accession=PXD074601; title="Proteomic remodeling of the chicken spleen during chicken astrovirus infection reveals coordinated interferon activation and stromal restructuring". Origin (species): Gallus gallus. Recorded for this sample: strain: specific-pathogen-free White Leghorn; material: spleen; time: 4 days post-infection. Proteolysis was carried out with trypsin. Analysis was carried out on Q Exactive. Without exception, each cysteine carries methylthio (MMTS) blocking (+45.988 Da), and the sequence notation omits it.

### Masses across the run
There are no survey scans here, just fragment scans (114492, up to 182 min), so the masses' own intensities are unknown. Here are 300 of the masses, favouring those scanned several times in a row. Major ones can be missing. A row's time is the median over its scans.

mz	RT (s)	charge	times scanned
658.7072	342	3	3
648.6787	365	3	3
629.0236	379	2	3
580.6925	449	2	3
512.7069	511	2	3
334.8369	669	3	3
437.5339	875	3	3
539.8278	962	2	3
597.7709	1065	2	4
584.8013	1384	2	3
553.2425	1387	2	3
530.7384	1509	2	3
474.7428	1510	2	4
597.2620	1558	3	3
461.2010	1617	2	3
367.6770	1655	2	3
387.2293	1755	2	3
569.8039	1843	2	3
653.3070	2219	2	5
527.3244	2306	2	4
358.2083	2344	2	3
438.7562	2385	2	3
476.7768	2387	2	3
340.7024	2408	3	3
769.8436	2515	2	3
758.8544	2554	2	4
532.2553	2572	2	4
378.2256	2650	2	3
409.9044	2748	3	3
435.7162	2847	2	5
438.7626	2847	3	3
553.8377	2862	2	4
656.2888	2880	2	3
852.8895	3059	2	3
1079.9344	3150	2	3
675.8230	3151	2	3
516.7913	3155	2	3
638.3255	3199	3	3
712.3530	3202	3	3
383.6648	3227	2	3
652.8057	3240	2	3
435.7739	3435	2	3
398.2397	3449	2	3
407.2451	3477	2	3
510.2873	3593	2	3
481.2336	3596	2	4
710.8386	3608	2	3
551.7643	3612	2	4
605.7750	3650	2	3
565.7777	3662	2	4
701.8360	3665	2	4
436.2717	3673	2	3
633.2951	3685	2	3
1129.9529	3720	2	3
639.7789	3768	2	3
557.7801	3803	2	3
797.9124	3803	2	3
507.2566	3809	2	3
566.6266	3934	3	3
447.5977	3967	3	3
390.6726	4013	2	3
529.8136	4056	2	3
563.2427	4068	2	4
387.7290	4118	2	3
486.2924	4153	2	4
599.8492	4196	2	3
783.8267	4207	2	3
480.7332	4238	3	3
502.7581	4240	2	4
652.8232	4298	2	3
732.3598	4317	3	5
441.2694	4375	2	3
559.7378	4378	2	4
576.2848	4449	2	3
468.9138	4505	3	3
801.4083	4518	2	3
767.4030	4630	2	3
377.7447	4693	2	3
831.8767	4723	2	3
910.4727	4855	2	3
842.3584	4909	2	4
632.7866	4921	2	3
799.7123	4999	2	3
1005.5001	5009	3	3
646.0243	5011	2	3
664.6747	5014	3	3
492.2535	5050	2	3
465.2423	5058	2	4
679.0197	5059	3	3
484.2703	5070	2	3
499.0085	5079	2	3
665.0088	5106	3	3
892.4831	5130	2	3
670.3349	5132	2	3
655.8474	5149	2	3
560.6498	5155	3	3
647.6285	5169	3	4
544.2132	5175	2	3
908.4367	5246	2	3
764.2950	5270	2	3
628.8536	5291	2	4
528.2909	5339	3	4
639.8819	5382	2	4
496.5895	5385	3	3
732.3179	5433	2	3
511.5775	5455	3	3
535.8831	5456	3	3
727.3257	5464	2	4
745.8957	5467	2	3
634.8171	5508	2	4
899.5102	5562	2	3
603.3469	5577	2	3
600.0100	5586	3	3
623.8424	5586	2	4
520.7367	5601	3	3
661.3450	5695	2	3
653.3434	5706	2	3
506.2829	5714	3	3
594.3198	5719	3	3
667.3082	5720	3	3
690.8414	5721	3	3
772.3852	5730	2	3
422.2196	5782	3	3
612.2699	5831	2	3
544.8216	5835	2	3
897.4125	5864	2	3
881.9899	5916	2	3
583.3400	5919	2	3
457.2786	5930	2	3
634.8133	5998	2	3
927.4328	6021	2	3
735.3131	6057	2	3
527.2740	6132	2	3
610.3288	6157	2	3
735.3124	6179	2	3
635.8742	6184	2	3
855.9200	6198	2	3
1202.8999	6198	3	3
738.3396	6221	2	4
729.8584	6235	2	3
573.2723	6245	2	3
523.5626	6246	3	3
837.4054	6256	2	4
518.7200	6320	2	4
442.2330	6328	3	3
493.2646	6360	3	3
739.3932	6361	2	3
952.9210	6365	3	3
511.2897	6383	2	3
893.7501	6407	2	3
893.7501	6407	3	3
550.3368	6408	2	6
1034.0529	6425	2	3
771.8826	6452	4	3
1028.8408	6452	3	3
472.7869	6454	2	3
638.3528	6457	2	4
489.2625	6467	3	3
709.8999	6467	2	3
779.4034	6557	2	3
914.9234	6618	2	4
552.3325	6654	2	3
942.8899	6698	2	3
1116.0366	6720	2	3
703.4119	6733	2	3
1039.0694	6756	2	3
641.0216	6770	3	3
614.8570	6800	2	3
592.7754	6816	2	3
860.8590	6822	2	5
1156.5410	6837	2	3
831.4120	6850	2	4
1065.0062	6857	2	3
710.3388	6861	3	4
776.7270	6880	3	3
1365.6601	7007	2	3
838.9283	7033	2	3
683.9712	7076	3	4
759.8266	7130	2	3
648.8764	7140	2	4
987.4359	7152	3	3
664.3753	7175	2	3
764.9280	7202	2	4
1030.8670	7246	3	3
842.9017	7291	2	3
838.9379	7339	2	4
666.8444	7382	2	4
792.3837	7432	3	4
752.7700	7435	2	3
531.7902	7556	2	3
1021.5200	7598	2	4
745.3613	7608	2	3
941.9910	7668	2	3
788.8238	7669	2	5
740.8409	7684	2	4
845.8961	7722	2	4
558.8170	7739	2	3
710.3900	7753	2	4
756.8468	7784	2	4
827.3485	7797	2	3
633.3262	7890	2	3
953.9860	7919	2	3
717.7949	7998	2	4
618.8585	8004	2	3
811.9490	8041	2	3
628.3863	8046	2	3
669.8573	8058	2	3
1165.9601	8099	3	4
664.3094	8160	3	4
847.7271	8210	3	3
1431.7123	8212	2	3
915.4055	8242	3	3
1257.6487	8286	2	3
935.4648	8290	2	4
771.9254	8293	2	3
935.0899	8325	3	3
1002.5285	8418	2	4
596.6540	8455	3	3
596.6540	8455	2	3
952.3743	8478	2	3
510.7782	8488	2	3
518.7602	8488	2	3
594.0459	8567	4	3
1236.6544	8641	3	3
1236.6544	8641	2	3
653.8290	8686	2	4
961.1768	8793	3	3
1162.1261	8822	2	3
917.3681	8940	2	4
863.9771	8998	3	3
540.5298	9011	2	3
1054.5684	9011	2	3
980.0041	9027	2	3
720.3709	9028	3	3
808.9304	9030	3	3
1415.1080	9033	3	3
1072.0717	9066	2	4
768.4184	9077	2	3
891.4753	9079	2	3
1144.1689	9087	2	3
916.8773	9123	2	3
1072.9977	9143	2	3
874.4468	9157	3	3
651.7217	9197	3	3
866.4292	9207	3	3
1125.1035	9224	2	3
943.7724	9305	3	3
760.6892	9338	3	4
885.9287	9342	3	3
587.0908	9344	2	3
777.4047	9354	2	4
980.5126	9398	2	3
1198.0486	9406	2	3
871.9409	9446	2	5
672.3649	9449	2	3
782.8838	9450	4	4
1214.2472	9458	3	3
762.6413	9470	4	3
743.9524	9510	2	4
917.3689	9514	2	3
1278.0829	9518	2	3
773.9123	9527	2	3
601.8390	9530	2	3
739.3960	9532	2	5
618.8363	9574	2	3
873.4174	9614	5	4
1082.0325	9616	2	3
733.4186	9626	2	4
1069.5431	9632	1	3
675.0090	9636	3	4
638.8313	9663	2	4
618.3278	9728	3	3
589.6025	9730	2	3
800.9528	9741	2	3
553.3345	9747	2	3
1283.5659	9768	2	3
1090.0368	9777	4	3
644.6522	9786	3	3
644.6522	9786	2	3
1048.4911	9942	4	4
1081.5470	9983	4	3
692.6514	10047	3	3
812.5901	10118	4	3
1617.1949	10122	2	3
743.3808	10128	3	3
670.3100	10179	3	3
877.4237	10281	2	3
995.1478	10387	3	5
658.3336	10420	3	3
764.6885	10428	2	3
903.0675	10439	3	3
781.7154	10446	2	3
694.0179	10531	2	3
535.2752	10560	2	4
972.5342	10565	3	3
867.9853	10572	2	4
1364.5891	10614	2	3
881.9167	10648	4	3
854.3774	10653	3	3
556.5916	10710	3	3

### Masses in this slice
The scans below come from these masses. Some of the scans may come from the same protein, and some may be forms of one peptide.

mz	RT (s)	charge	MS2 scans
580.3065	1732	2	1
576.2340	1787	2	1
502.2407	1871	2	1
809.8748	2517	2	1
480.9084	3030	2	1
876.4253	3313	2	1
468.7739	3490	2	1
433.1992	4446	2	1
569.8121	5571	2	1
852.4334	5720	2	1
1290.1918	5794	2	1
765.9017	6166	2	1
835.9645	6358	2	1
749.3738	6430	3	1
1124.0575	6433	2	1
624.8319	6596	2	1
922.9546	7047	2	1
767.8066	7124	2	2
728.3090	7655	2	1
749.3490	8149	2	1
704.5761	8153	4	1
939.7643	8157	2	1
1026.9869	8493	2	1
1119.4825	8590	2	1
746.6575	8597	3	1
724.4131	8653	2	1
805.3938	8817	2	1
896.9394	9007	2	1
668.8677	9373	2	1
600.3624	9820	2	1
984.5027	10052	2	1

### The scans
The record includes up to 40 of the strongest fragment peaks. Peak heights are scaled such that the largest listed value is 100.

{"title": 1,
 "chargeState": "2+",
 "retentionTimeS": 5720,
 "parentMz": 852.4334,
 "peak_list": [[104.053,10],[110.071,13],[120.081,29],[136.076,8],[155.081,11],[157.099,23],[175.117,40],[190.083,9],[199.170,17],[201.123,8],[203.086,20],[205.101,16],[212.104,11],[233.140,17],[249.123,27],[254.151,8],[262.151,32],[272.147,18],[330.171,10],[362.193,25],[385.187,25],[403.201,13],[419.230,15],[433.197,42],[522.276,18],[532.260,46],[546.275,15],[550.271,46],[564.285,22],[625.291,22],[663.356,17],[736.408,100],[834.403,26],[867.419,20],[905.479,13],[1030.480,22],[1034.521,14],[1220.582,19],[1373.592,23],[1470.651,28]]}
Matched peaks: -
Sequence: none found

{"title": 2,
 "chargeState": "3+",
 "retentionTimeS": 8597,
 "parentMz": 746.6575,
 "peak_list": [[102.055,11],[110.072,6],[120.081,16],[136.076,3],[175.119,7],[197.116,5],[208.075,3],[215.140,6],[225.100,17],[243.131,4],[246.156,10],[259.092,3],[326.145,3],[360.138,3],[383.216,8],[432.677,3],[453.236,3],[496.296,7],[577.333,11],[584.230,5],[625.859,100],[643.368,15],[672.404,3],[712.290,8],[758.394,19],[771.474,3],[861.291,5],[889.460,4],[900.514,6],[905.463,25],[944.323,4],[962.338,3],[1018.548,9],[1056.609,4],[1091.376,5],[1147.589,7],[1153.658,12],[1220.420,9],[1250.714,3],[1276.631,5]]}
Matched peaks:
175.119 y1 +R
246.156 y2 +A
383.216 y3 +H
496.296 y4 +L
643.368 y5 +F
758.394 y6 +D
905.463 y7 +F
453.236 y7^2
1018.548 y8 +L
1147.589 y9 +E
1276.631 y10 +E
225.100 b2 +SH
326.145 b3 +T
584.230 b5 +EE
712.290 b6 +Q
861.291 b7 +C
962.338 b8 +T
1091.376 b9 +E
1220.420 b10 +E
944.323 b8-18
259.092 EE internal
360.138 TEE internal
102.055 imm(E)
110.072 imm(H)
120.081 imm(F)
Sequence: SHTEEQCTEELFDFLHAR
Confidence: 99%
Protein: Ubiquinol-cytochrome c reductase hinge protein like (UQCRHL, A0A8V0ZYY5)
Looks chimeric with: ELPPGVEVLLAEAR, charge 2, m/z 746.92; its peaks: y6 672.404, y7 771.474, y8 900.514, y10 1056.609, y11 1153.658, y12 1250.714

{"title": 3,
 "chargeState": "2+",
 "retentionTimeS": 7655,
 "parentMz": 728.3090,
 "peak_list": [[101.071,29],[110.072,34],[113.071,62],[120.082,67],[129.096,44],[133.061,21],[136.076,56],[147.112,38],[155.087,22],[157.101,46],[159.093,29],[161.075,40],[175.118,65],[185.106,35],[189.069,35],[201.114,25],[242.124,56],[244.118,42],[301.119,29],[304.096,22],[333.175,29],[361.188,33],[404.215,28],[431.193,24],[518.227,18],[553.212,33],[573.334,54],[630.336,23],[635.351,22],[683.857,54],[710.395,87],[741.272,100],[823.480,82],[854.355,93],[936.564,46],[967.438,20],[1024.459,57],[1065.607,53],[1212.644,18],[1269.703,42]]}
Matched peaks:
147.112 y1 +K
333.175 y3 +GE
404.215 y4 +A
553.212 y5 +C
741.272 y7 +GM
854.355 y8 +L
967.438 y9 +L
1024.459 y10 +G
189.069 b2 +GM
304.096 b3 +D
161.075 a2
101.071 imm(Q)
Sequence: GMDQGLLGMCAGEK
Confidence: 99%
Protein: peptidylprolyl isomerase (FKBP10, A0A8V0ZPD8)
Looks chimeric with: SPGFEIIHGLLDR, charge 2, m/z 727.39; its peaks: y1 175.118, b5 518.227, y5 573.334, y6 710.395, y7 823.480, y8 936.564, y9 1065.607

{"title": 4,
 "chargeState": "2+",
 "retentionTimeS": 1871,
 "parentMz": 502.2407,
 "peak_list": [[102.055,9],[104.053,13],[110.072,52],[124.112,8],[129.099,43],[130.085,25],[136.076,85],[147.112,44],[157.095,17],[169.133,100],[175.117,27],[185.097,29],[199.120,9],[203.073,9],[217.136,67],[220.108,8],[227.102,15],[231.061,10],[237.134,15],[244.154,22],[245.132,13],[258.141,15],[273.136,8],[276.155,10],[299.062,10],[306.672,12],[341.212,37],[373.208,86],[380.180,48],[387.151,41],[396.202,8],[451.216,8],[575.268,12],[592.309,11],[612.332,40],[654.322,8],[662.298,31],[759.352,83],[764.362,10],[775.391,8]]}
Matched peaks:
147.112 y1 +K
276.155 y2 +E
373.208 y3 +P
575.268 y5 +SD
662.298 y6 +S
759.352 y7 +P
380.180 y7^2
245.132 b2 +LM
130.085 y1-17
217.136 a2
227.102 PE internal
387.151 PSSD internal
102.055 imm(E)
104.053 imm(M)
Sequence: LMPSSDPEK
Confidence: 99%
Protein: peptidylprolyl isomerase (FKBP10, A0A8V0ZPD8)

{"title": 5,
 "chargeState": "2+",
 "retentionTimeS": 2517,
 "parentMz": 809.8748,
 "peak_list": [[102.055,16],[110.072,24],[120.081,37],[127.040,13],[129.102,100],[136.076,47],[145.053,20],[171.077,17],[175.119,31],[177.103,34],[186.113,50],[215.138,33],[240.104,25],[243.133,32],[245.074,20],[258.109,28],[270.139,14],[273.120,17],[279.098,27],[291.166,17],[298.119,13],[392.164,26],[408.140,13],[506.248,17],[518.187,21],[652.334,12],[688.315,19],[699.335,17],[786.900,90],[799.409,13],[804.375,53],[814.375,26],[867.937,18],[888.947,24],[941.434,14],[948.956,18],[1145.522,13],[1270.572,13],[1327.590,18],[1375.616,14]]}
Matched peaks:
291.166 y3 +GKS
804.375 y8
941.434 y9 +H
1145.522 y11 +GF
1375.616 y13 +TE
688.315 y13^2
243.133 b2 +LE
814.375 b7
1327.590 b12
215.138 a2
102.055 imm(E)
110.072 imm(H)
120.081 imm(F)
Sequence: LETEGFHPAETDGKS via the M+1 peak
Confidence: 90%
Protein: Cytochrome c oxidase assembly factor 6 homolog (COA6, A0A8V0XR31)

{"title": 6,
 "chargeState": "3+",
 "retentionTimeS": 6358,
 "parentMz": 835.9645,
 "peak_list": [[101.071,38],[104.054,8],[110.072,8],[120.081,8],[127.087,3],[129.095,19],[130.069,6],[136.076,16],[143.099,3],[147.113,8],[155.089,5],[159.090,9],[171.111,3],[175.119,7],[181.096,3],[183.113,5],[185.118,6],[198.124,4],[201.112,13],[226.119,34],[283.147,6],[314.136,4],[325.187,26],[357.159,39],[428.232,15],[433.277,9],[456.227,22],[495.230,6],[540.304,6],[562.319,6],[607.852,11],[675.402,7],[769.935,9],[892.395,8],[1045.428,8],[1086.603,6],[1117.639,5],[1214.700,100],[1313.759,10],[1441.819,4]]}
Matched peaks: -
Sequence: no peptide assigned
Some peaks fit a peptide that may have been co-isolated: MPQVPTDLLLETGKK, charge 2, m/z 835.46; its peaks: y1 147.113, b3 357.159, y4 433.277, b4 456.227, y5 562.319, y6 675.402, y10 1117.639, y11 1214.700, y12 1313.759, y13 1441.819

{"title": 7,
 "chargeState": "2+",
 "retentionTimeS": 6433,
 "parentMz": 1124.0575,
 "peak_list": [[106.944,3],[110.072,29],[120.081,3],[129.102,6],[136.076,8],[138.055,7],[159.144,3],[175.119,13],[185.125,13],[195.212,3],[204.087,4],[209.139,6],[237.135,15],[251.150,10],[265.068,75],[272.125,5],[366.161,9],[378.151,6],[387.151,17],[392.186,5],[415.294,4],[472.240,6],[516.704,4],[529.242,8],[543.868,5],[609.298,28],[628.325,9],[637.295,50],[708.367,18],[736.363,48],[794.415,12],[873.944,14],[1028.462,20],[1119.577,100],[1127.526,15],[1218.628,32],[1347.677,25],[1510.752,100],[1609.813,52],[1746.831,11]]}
Matched peaks:
175.119 y1 +R
794.415 y6
1119.577 y9 +PVE
1347.677 y11 +EV
1510.752 y12 +Y
1609.813 y13 +V
873.944 y14^2 +H
272.125 b3 +DGV
387.151 b4 +D
637.295 b6 +LH
736.363 b7 +V
1028.462 b9 +YE
1127.526 b10 +V
609.298 a6
708.367 a7
209.139 HV-28 internal
237.135 HV internal
251.150 LH internal
529.242 HVYE internal
110.072 imm(H)
136.076 imm(Y)
Sequence: DGVDLHVYEVPVEYQTVQR via the M+1 peak
Confidence: 99%
Protein: Pyroglutamyl-peptidase I (PGPEP1, A0A8V1A8F9)

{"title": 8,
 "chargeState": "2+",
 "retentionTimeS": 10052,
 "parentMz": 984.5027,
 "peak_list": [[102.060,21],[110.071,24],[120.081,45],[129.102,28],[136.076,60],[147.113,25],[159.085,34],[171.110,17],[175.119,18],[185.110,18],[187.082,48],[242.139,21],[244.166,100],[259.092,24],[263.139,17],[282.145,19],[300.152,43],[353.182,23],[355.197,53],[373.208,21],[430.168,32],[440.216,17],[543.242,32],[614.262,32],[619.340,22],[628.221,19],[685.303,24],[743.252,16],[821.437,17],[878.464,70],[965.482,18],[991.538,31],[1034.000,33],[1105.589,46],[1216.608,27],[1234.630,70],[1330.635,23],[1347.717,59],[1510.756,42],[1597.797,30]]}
Matched peaks:
147.113 y1 +K
244.166 y2 +P
373.208 y3 +E
619.340 y5 +FV
821.437 y7 +TT
878.464 y8 +G
991.538 y9 +L
1105.589 y10 +N
1234.630 y11 +E
1347.717 y12 +L
1510.756 y13 +Y
1597.797 y14 +S
300.152 b3 +EGL
129.102 y1-18
355.197 y3-18
1216.608 y11-18
282.145 b3-18
353.182 b4-18
440.216 b5-18
120.081 imm(F)
136.076 imm(Y)
Sequence: EGLASYLENLGTTFVEPK
Confidence: 99%
Protein: Aminopeptidase (LVRN, A0A8V0Y1W6)

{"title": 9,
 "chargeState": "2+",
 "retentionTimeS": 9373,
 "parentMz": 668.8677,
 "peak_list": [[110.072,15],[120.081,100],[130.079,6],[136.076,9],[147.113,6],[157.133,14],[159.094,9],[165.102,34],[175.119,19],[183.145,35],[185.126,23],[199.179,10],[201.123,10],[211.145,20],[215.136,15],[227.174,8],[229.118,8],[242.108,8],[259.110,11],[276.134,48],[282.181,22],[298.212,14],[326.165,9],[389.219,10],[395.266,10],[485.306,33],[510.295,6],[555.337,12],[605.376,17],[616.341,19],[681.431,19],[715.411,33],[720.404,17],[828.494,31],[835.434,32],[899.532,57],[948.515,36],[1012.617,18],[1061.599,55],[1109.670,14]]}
Matched peaks:
175.119 y1 +R
605.376 y5
720.404 y6 +D
835.434 y7 +D
948.515 y8 +L
1061.599 y9 +L
276.134 b2 +FQ
389.219 b3 +L
259.110 b2-17
120.081 imm(F)
Sequence: FQLLDDVFALR
Confidence: 99%
Protein: Aminopeptidase (LVRN, A0A8V0Y1W6)
Looks chimeric with: IDPLALVQAIER, charge 2, m/z 669.39; its peaks: b2 229.118, b5 510.295, y5 616.341, y6 715.411, y7 828.494, y8 899.532, y9 1012.617, y10 1109.670

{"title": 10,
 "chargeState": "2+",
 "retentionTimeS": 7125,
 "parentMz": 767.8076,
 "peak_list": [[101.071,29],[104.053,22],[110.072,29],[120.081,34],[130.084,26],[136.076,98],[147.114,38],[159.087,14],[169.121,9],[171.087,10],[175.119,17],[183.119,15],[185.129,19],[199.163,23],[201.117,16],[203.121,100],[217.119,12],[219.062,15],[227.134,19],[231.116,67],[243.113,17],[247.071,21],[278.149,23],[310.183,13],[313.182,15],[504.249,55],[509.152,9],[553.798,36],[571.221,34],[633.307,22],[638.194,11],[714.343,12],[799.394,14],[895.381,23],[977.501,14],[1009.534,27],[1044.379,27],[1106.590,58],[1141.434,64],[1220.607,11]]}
Matched peaks:
147.114 y1 +K
278.149 y2 +M
504.249 y4 +PE
895.381 y7 +FDE
1044.379 y8 +C
1141.434 y9 +P
571.221 y9^2
231.116 b2 +MV
130.084 y1-17
203.121 a2
509.152 PCFD internal
638.194 PCFDE internal
104.053 imm(M)
120.081 imm(F)
136.076 imm(Y)
Sequence: MVYPCFDEPEMK
Confidence: 99%
Protein: Aminopeptidase (LVRN, A0A8V0Y1W6)

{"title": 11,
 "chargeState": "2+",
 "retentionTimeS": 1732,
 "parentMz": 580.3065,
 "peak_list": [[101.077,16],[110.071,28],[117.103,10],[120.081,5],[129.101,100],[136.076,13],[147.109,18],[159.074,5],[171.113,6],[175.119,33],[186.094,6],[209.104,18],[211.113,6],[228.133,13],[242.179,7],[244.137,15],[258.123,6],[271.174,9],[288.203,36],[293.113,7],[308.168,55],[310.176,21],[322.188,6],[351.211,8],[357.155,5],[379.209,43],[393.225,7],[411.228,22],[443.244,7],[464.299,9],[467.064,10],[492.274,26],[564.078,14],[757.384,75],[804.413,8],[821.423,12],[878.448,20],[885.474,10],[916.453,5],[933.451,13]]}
Matched peaks: -
Sequence: unknown

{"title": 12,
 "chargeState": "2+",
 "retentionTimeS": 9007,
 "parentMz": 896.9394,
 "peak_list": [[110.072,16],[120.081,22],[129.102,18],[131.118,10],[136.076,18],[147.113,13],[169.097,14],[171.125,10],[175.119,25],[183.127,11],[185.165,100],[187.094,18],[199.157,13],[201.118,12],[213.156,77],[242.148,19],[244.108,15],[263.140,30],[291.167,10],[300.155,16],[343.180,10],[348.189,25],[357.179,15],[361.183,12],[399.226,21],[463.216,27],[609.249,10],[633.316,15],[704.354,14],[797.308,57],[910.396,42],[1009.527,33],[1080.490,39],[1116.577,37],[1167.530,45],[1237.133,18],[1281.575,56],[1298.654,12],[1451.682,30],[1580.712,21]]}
Matched peaks:
175.119 y1 +R
361.183 y3 +GE
609.249 y5 +CV
797.308 y7 +GM
910.396 y8 +L
1080.490 y10 +GL
1167.530 y11 +S
1281.575 y12 +N
1451.682 y14 +GL
1580.712 y15 +E
399.226 b4
185.165 a2
300.155 IEG internal
Sequence: VIEGLNSGLLGMCVGER
Confidence: 99%
Protein: peptidylprolyl isomerase (FKBP10, A0A8V0ZPD8)

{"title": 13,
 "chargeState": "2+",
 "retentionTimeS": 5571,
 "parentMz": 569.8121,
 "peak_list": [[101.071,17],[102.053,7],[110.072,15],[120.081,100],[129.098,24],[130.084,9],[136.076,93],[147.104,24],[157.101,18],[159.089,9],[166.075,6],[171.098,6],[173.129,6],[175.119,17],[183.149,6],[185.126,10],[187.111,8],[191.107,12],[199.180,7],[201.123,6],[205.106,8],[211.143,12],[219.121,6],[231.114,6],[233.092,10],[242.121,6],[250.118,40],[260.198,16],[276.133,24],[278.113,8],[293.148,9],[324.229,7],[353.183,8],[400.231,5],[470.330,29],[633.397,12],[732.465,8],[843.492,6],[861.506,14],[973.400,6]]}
Matched peaks:
260.198 y2 +LK
470.330 y4 +PL
633.397 y5 +Y
732.465 y6 +V
861.506 y7 +E
278.113 b2 +NY
843.492 y7-18
250.118 a2
324.229 PLL internal
136.076 imm(Y)
Sequence: NYEVYPLLK
Confidence: 99%
Protein: Aminopeptidase (LVRN, A0A8V0Y1W6)

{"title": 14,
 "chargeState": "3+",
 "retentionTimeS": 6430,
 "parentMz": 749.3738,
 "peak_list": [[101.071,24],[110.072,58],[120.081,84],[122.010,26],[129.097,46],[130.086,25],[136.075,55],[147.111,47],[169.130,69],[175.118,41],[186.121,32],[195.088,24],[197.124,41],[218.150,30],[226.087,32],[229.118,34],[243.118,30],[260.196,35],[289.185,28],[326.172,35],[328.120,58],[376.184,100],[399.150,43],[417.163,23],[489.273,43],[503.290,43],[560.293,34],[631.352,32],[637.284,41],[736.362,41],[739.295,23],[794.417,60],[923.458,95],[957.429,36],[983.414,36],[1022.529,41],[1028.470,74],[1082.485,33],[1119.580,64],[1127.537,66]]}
Matched peaks:
175.118 y1 +R
503.290 y4 +TVQ
631.352 y5 +Q
794.417 y6 +Y
923.458 y7 +E
1022.529 y8 +V
1119.580 y9 +P
560.293 y9^2
736.362 b7
1028.470 b9 +YE
1127.537 b10 +V
229.118 DL internal
326.172 EVP internal
101.071 imm(Q)
110.072 imm(H)
136.075 imm(Y)
Sequence: DGVDLHVYEVPVEYQTVQR
Confidence: 99%
Protein: Pyroglutamyl-peptidase I (PGPEP1, A0A8V1A8F9)

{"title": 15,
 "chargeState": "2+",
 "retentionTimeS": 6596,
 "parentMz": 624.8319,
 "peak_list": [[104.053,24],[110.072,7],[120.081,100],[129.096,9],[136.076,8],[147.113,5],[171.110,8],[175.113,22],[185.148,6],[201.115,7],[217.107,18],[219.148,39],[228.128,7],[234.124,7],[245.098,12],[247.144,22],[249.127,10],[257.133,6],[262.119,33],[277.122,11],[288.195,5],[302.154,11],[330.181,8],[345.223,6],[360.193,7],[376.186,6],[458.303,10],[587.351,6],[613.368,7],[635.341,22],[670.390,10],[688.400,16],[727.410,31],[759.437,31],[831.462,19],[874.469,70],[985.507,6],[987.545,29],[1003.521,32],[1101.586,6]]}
Matched peaks:
345.223 y3 +GIR
458.303 y4 +L
587.351 y5 +E
688.400 y6 +T
759.437 y7 +A
874.469 y8 +D
987.545 y9 +L
1101.586 y10 +N
262.119 b2 +FN
670.390 y6-18
234.124 a2
120.081 imm(F)
Sequence: FNLDATELGIR
Confidence: 99%
Protein: Syntaxin-6 (STX6, Q5ZL19)

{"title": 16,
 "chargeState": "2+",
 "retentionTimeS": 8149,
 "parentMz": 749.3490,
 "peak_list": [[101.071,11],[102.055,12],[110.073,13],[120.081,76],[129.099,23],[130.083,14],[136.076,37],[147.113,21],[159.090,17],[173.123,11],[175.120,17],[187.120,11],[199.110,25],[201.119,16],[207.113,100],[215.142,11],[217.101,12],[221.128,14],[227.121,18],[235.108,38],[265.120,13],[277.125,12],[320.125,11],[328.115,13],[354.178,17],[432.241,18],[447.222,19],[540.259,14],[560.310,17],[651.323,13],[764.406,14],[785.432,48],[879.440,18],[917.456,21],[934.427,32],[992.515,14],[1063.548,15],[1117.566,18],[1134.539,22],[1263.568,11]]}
Matched peaks:
147.113 y1 +K
785.432 y6
934.427 y7 +C
1134.539 y9 +SL
235.108 b2 +SF
217.101 b2-18
207.113 a2
354.178 PQQ internal
540.259 PQQW internal
101.071 imm(Q)
102.055 imm(E)
120.081 imm(F)
159.090 imm(W)
Sequence: SFESLCPQQWVK
Confidence: 99%
Protein: Cytochrome c oxidase assembly factor 6 homolog (COA6, A0A8V0XR31)
Looks chimeric with: GDFLALDLGGTNFR, charge 2, m/z 748.38; its peaks: y1 175.120, b3 320.125, y6 651.323, y7 764.406, y9 992.515, y10 1063.548

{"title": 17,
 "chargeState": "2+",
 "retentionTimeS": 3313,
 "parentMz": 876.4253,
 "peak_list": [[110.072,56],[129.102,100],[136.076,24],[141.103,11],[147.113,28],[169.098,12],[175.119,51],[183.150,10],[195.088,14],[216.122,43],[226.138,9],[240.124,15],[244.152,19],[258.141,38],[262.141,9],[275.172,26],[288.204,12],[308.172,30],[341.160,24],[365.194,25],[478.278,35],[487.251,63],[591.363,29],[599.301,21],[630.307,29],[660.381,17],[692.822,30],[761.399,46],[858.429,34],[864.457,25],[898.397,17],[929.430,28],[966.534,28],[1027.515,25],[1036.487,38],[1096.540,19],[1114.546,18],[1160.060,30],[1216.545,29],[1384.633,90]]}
Matched peaks: -
Sequence: not identified
Some peaks fit a peptide that may have been co-isolated: LGHGLLSGEYSKPASAEGEQQPDQK, charge 3, m/z 876.09; its peaks: y1 147.113, y2 275.172, b3 308.172, b4 365.194, b5 478.278, y4 487.251, b6 591.363, b9 864.457, y8 929.430, b10 1027.515, b11 1114.546, y11 1216.545, y13 1384.633

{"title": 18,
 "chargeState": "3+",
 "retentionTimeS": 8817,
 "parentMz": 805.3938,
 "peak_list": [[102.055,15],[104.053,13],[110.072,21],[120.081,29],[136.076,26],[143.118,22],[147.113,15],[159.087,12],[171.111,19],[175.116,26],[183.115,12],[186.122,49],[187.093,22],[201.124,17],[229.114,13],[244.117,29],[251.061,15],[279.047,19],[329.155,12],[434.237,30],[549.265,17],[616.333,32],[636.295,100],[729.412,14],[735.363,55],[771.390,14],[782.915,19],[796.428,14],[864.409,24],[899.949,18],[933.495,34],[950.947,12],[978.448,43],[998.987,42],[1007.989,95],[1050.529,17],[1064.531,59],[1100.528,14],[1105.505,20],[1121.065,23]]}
Matched peaks:
147.113 y1 +K
183.115 y3^2 +FA
796.428 y7
933.495 y8 +H
616.333 y11^2 +AQV
771.390 y13^2 +YF
950.947 y16^2 +EDD
1100.528 y19^2 +DAL
201.124 y2-17
998.987 y17-17^2
186.122 a2
102.055 imm(E)
110.072 imm(H)
120.081 imm(F)
136.076 imm(Y)
Sequence: NVDALEDDYFAQVHLGNFFAK via the M+1 peak
Confidence: 75%
Not ruled out: other, probability 25%
Protein: Aminopeptidase (LVRN, A0A8V0Y1W6), if the peptide is right

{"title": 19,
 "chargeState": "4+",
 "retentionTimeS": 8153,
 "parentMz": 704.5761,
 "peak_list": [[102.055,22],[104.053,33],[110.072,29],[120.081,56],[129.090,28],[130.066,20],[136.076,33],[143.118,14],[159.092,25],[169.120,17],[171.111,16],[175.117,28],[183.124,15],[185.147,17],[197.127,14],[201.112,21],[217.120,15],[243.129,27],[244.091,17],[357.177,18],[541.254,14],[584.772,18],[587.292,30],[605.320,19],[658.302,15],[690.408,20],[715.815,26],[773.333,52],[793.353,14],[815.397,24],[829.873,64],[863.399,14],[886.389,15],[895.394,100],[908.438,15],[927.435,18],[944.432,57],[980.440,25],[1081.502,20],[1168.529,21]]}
Matched peaks:
175.117 y1 +R
587.292 y5
815.397 y7 +LD
944.432 y8 +E
1081.502 y9 +H
541.254 y9^2
1168.529 y10 +S
584.772 y10^2
658.302 y11^2 +F
715.815 y12^2 +D
773.333 y13^2 +D
829.873 y14^2 +L
895.394 y15^2 +M
980.440 y17^2 +AV
863.399 y22^3
171.111 b2 +IG
357.177 b4 +GE
927.435 b9
886.389 y15-18^2
143.118 a2
244.091 GGE internal
102.055 imm(E)
104.053 imm(M)
110.072 imm(H)
120.081 imm(F)
Sequence: IGGELEEQAVMLDDFSHELDSTHSR
Confidence: 99%
Protein: Syntaxin-6 (STX6, Q5ZL19)

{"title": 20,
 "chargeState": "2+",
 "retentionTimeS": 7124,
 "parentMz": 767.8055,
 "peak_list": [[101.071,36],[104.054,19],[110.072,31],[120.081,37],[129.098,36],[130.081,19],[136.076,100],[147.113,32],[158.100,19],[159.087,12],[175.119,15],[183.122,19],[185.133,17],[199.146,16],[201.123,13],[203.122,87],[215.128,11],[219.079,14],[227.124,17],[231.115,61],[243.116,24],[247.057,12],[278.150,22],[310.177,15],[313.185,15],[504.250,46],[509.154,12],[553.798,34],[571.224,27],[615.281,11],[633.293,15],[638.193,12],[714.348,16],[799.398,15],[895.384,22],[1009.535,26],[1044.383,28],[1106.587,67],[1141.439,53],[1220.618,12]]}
Same precursor as scan 10 and at about the same time. Recurring here: that scan's b2, y1, y2, y4, y7, y8, y9 and y9^2.
Matched peaks:
147.113 y1 +K
278.150 y2 +M
504.250 y4 +PE
633.293 y5 +E
895.384 y7 +FD
1044.383 y8 +C
1141.439 y9 +P
571.224 y9^2
231.115 b2 +MV
615.281 y5-18
203.122 a2
247.057 PC internal
509.154 PCFD internal
638.193 PCFDE internal
104.054 imm(M)
120.081 imm(F)
136.076 imm(Y)
Sequence: MVYPCFDEPEMK
Confidence: 99%
Protein: Aminopeptidase (LVRN, A0A8V0Y1W6)

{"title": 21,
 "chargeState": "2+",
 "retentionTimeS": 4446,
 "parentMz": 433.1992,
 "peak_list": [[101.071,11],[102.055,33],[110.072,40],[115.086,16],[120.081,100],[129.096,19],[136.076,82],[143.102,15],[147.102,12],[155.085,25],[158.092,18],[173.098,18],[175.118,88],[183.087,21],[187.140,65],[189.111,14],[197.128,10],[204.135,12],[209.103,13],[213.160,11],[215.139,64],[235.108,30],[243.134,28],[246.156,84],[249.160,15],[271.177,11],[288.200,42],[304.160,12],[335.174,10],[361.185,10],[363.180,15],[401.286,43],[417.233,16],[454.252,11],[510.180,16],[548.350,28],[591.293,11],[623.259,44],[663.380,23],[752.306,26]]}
Matched peaks:
175.118 y1 +R
246.156 y2 +A
361.185 y3 +D
510.180 y4 +C
623.259 y5 +L
752.306 y6 +E
243.134 b2 +LE
158.092 y1-17
215.139 a2
102.055 imm(E)
Sequence: LELCDAR
Confidence: 99%
Protein: Ubiquinol-cytochrome c reductase hinge protein like (UQCRHL, A0A8V0ZYY5)

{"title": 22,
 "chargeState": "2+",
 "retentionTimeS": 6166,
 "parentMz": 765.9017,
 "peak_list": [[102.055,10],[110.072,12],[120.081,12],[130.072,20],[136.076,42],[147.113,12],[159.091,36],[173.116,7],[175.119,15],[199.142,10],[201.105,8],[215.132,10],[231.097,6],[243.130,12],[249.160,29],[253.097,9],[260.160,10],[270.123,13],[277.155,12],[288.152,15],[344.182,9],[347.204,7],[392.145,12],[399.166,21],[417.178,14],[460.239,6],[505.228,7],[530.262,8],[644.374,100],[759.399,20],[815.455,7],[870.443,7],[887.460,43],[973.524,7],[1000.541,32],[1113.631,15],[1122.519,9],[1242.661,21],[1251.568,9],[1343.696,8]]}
Matched peaks:
175.119 y1 +R
347.204 y3 +AT
644.374 y6 +PSI
759.399 y7 +D
887.460 y8 +Q
1000.541 y9 +L
1113.631 y10 +L
1242.661 y11 +E
417.178 b3 +WTE
530.262 b4 +L
270.123 b2-18
399.166 b3-18
231.097 TE internal
344.182 TEL internal
102.055 imm(E)
159.091 imm(W)
Sequence: WTELLQDPSIATR via the M+1 peak
Confidence: 99%
Protein: Syntaxin-6 (STX6, Q5ZL19)

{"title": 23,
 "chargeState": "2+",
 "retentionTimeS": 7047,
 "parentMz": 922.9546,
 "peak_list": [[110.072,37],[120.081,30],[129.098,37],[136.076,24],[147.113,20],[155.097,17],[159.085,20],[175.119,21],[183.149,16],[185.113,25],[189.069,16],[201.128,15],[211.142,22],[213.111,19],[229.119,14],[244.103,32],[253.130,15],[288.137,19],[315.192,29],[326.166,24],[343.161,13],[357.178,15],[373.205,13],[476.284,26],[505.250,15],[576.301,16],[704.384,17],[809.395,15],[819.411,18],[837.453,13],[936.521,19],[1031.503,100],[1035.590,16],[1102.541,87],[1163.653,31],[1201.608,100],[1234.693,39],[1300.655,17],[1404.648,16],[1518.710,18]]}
Matched peaks:
175.119 y1 +R
476.284 y4 +SLT
1031.503 y9
1102.541 y10 +A
1201.608 y11 +V
189.069 b2 +GM
343.161 DQV internal
357.178 IDQ internal
Sequence: GMIDQVVAPDDIDSLTR
Confidence: 99%
Protein: Serpin family E member 2 (SERPINE2, A0A8V1ACC3)

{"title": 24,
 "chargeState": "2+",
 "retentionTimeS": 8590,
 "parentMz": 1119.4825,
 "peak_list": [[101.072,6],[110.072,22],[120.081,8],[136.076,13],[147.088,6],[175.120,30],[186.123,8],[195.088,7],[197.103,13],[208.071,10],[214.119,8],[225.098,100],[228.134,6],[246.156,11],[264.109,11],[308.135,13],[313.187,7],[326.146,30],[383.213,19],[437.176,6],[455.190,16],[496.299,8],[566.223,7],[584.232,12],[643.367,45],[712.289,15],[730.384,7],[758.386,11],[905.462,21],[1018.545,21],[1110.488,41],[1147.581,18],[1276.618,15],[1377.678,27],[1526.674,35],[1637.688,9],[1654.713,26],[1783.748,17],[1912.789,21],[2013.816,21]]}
Same neutral mass as scan 2, at another charge and at about the same time. Shared peaks include scan 2's y3, y4, y5, y6, y7, y8, y9 and y10.
Matched peaks:
175.120 y1 +R
246.156 y2 +A
383.213 y3 +H
496.299 y4 +L
643.367 y5 +F
758.386 y6 +D
905.462 y7 +F
1018.545 y8 +L
1147.581 y9 +E
1276.618 y10 +E
1377.678 y11 +T
1526.674 y12 +C
1654.713 y13 +Q
1783.748 y14 +E
1912.789 y15 +E
225.098 b2 +SH
326.146 b3 +T
455.190 b4 +E
584.232 b5 +E
712.289 b6 +Q
1637.688 y13-17
308.135 b3-18
437.176 b4-18
566.223 b5-18
197.103 a2
1110.488 p-18^2
101.072 imm(Q)
110.072 imm(H)
120.081 imm(F)
Sequence: SHTEEQCTEELFDFLHAR
Confidence: 99%
Protein: Ubiquinol-cytochrome c reductase hinge protein like (UQCRHL, A0A8V0ZYY5)

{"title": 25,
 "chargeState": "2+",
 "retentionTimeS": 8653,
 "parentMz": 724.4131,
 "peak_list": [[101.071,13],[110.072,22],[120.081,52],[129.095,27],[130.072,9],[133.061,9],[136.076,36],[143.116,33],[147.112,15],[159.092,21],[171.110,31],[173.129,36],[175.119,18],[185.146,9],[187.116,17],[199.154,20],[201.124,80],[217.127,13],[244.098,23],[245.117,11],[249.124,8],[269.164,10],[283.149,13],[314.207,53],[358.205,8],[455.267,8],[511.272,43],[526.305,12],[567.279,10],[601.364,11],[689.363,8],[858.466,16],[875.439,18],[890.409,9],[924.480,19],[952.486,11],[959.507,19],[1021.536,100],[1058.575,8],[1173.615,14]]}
Matched peaks:
147.112 y1 +K
567.279 y5
924.480 y8 +PFL
1021.536 y9 +P
511.272 y9^2
201.124 b2 +SI
314.207 b3 +I
173.129 a2
455.267 IPPF internal
526.305 PPFLA internal
689.363 PPFLAY internal
120.081 imm(F)
136.076 imm(Y)
Sequence: SIIIPPFLAYGEK
Confidence: 99%
Protein: peptidylprolyl isomerase (FKBP10, A0A8V0ZPD8)

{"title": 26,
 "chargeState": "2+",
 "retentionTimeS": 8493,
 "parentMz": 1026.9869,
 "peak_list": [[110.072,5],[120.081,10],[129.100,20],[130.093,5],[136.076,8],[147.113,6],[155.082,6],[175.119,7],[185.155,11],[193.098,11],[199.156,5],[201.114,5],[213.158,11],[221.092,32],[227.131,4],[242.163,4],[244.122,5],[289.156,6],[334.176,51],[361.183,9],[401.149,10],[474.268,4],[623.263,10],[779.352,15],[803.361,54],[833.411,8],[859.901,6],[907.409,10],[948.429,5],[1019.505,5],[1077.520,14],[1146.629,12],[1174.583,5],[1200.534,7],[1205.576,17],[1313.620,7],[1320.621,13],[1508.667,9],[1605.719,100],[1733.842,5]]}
Matched peaks:
175.119 y1 +R
361.183 y3 +GE
474.268 y4 +I
623.263 y5 +C
779.352 y7 +GV
907.409 y8 +Q
1077.520 y10 +GL
1205.576 y11 +Q
1508.667 y14 +GMD
1605.719 y15 +P
803.361 y15^2
859.901 y16^2 +I
221.092 b2 +GY
334.176 b3 +I
1313.620 b13-17
193.098 a2
155.082 PG internal
401.149 PGMD internal
136.076 imm(Y)
Sequence: GYIIPGMDQGLQGVCIGER via the M+1 peak
Confidence: 99%
Protein: peptidylprolyl isomerase (FKBP10, A0A8V0ZPD8)

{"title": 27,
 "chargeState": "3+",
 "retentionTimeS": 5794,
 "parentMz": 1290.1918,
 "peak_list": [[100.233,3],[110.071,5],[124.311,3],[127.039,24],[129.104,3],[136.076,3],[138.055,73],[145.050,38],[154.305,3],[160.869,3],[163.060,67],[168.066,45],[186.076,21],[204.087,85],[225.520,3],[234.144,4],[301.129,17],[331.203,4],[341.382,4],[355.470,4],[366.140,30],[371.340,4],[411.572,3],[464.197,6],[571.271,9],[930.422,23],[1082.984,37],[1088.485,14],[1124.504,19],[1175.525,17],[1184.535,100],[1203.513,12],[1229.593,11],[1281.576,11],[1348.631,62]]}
Matched peaks:
234.144 y2 +SK
571.271 y5 +SSY
930.422 y8 +PFD
1088.485 y10 +GT
1203.513 y11 +D
301.129 b2 +YH
138.055 ox HexNAc fragment
168.066 ox HexNAc-2H2O
186.076 ox HexNAc-H2O
204.087 ox HexNAc
366.140 ox HexHexNAc
1082.984 Y0^2
1184.535 Y1^2
110.071 imm(H)
136.076 imm(Y)
Sequence: YHYN[Glycan:HexNAc2Hex8]GTLLDGTPFDSSYSK via the M+1 peak
Confidence: 90%
Protein: peptidylprolyl isomerase (FKBP10, A0A8V0ZPD8)

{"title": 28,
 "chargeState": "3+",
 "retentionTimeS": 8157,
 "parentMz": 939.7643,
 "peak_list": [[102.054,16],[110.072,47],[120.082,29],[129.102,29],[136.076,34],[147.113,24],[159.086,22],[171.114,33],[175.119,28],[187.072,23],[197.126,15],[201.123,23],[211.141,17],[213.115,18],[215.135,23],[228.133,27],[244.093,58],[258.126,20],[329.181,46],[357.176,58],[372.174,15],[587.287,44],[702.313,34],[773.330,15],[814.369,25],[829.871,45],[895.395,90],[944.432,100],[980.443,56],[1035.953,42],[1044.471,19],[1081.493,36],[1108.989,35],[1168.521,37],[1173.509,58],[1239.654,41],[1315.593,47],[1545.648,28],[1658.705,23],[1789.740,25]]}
Matched peaks:
175.119 y1 +R
587.287 y5
702.313 y6 +D
944.432 y8 +EL
1081.493 y9 +H
1168.521 y10 +S
1315.593 y11 +F
1545.648 y13 +DD
773.330 y13^2
1658.705 y14 +L
829.871 y14^2
895.395 y15^2 +M
980.443 y17^2 +AV
1044.471 y18^2 +Q
1108.989 y19^2 +E
1173.509 y20^2 +E
171.114 b2 +IG
228.133 b3 +G
357.176 b4 +E
1035.953 y18-17^2
329.181 a4
187.072 GE internal
244.093 GGE internal
372.174 ELE internal
102.054 imm(E)
110.072 imm(H)
120.082 imm(F)
Sequence: IGGELEEQAVMLDDFSHELDSTHSR via the M+2 peak
Confidence: 99%
Protein: Syntaxin-6 (STX6, Q5ZL19)

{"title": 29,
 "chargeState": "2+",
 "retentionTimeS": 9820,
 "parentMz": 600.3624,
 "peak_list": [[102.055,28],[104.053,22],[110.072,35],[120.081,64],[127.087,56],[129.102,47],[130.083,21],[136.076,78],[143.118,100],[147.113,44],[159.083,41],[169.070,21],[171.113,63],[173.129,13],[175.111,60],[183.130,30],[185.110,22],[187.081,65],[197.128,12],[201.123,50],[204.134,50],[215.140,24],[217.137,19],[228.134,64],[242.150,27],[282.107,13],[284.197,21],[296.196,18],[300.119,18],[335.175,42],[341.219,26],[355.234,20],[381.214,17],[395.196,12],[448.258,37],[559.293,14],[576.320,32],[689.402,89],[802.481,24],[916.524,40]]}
Matched peaks:
147.113 y1 +K
204.134 y2 +G
335.175 y3 +M
448.258 y4 +L
576.320 y5 +Q
689.402 y6 +L
802.481 y7 +I
916.524 y8 +N
171.113 b2 +GL
284.197 b3 +L
129.102 y1-18
559.293 y5-17
381.214 b4-17
143.118 a2
228.134 LN internal
242.150 LQ internal
341.219 LLN internal
355.234 ILQ internal
104.053 imm(M)
Sequence: GLLNILQLMGK
Confidence: 99%
Protein: Aminopeptidase (LVRN, A0A8V0Y1W6)

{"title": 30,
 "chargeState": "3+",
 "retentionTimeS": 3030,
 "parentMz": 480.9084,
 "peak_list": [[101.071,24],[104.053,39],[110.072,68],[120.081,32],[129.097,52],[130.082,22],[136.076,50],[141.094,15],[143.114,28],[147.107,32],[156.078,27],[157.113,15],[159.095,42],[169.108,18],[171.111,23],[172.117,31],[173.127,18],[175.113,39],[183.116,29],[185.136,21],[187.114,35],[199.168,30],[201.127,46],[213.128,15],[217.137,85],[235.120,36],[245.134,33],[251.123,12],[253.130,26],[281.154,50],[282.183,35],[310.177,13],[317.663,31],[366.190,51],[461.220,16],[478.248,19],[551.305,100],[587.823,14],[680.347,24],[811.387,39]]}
Matched peaks:
551.305 y5
680.347 y6 +E
811.387 y7 +M
245.134 b2 +ML
366.190 y3-17
461.220 y8-18^2
217.137 a2
101.071 imm(Q)
104.053 imm(M)
110.072 imm(H)
Sequence: MLVASQMEPAHAR
Confidence: 90%
Protein: Aminopeptidase (LVRN, A0A8V0Y1W6)

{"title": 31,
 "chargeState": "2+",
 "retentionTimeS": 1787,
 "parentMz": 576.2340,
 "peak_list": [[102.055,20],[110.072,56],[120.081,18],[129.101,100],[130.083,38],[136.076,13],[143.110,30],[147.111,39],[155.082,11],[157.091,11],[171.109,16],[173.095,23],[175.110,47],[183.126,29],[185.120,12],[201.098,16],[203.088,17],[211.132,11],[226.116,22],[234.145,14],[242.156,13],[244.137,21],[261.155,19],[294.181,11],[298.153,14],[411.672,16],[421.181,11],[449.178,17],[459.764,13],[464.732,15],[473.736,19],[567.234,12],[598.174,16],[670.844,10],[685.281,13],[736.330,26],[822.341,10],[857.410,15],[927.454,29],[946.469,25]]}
Matched peaks:
147.111 y1 +K
261.155 y2 +N
685.281 y5 +CFQ
822.341 y6 +H
411.672 y6^2
129.101 y1-18
449.178 b4-18
598.174 b5-18
102.055 a1
173.095 a2
567.234 p-18^2
110.072 imm(H)
120.081 imm(F)
Sequence: EAEHCFQNK
Confidence: 99%
Protein: Vacuolar protein sorting-associated protein 18 homolog (VPS18, A0A8V0ZV73)

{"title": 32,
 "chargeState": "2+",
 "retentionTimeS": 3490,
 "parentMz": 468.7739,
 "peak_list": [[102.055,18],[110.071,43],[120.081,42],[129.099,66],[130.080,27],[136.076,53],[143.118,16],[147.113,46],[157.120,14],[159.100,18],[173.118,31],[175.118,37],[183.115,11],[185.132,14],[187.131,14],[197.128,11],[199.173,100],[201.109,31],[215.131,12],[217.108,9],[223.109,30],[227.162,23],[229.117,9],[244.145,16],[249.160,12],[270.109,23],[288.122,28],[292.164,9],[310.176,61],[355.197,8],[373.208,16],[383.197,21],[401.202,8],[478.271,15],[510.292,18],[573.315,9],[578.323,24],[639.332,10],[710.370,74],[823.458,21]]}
Matched peaks:
147.113 y1 +K
310.176 y2 +Y
510.292 y4 +SI
639.332 y5 +E
710.370 y6 +A
823.458 y7 +I
292.164 y2-18
270.109 AES-18 internal
288.122 AES internal
401.202 IAES internal
102.055 imm(E)
136.076 imm(Y)
Sequence: IIAESIYK
Confidence: 99%
Protein: Torsin-1A (TOR1A, A0A8V1A8Z2)

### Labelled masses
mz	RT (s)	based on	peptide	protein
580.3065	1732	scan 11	unknown	-
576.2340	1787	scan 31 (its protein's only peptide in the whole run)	EAEHCFQNK	VPS18 (rests on one peptide)
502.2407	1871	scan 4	LMPSSDPEK	FKBP10
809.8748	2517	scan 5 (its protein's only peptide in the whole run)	LETEGFHPAETDGKS via the M+1 peak	COA6 (rests on one peptide)
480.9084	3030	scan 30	MLVASQMEPAHAR	LVRN
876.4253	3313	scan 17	unknown	-
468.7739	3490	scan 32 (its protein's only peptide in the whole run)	IIAESIYK	TOR1A (rests on one peptide)
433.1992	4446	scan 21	LELCDAR	UQCRHL
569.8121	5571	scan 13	NYEVYPLLK	LVRN
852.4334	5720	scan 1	unknown	-
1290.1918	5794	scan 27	YHYN[Glycan:HexNAc2Hex8]GTLLDGTPFDSSYSK via the M+1 peak	FKBP10
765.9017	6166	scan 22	WTELLQDPSIATR via the M+1 peak	STX6
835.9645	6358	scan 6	unknown	-
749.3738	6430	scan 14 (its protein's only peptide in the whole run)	DGVDLHVYEVPVEYQTVQR	PGPEP1 (rests on one peptide)
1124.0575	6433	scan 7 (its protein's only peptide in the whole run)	DGVDLHVYEVPVEYQTVQR via the M+1 peak	PGPEP1 (rests on one peptide)
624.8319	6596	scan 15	FNLDATELGIR	STX6
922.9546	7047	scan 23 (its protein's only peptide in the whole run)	GMIDQVVAPDDIDSLTR	SERPINE2 (rests on one peptide)
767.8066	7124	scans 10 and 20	MVYPCFDEPEMK	LVRN
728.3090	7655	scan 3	GMDQGLLGMCAGEK	FKBP10
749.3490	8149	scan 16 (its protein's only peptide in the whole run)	SFESLCPQQWVK	COA6 (rests on one peptide)
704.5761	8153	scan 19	IGGELEEQAVMLDDFSHELDSTHSR	STX6
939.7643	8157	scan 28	IGGELEEQAVMLDDFSHELDSTHSR via the M+2 peak	STX6
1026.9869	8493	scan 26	GYIIPGMDQGLQGVCIGER via the M+1 peak	FKBP10
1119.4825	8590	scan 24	SHTEEQCTEELFDFLHAR	UQCRHL
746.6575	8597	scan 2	SHTEEQCTEELFDFLHAR	UQCRHL
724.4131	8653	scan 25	SIIIPPFLAYGEK	FKBP10
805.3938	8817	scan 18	NVDALEDDYFAQVHLGNFFAK via the M+1 peak (uncertain)	LVRN, if the peptide is right
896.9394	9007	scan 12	VIEGLNSGLLGMCVGER	FKBP10
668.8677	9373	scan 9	FQLLDDVFALR	LVRN
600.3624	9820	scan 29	GLLNILQLMGK	LVRN
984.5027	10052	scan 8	EGLASYLENLGTTFVEPK	LVRN

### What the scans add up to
- Scans 2, 21 and 24: 2 peptides of Ubiquinol-cytochrome c reductase hinge protein like (UQCRHL, A0A8V0ZYY5). These scans cover residues 88-94 and 99-116 of its 129 residues.
- Scans 3, 4, 12, 25, 26 and 27: 6 peptides of peptidylprolyl isomerase (FKBP10, A0A8V0ZPD8). These scans cover residues 162-180, 196-209, 211-223, 303-321, 417-433 and 562-570 of its 607 residues.
- Scans 5 and 16: 2 peptides of Cytochrome c oxidase assembly factor 6 homolog (COA6, A0A8V0XR31). These scans cover residues 39-50 and 65-79 of its 79 residues.
- Scans 8, 9, 10, 13, 20, 29 and 30: 6 peptides of Aminopeptidase (LVRN, A0A8V0Y1W6). These scans cover residues 198-222, 403-420, 652-662, 706-714 and 890-900 of its 958 residues. Scan 18 may belong here too.
- Scans 15, 19, 22 and 28: 3 peptides of Syntaxin-6 (STX6, Q5ZL19). These scans cover residues 28-40, 78-88 and 189-213 of its 254 residues.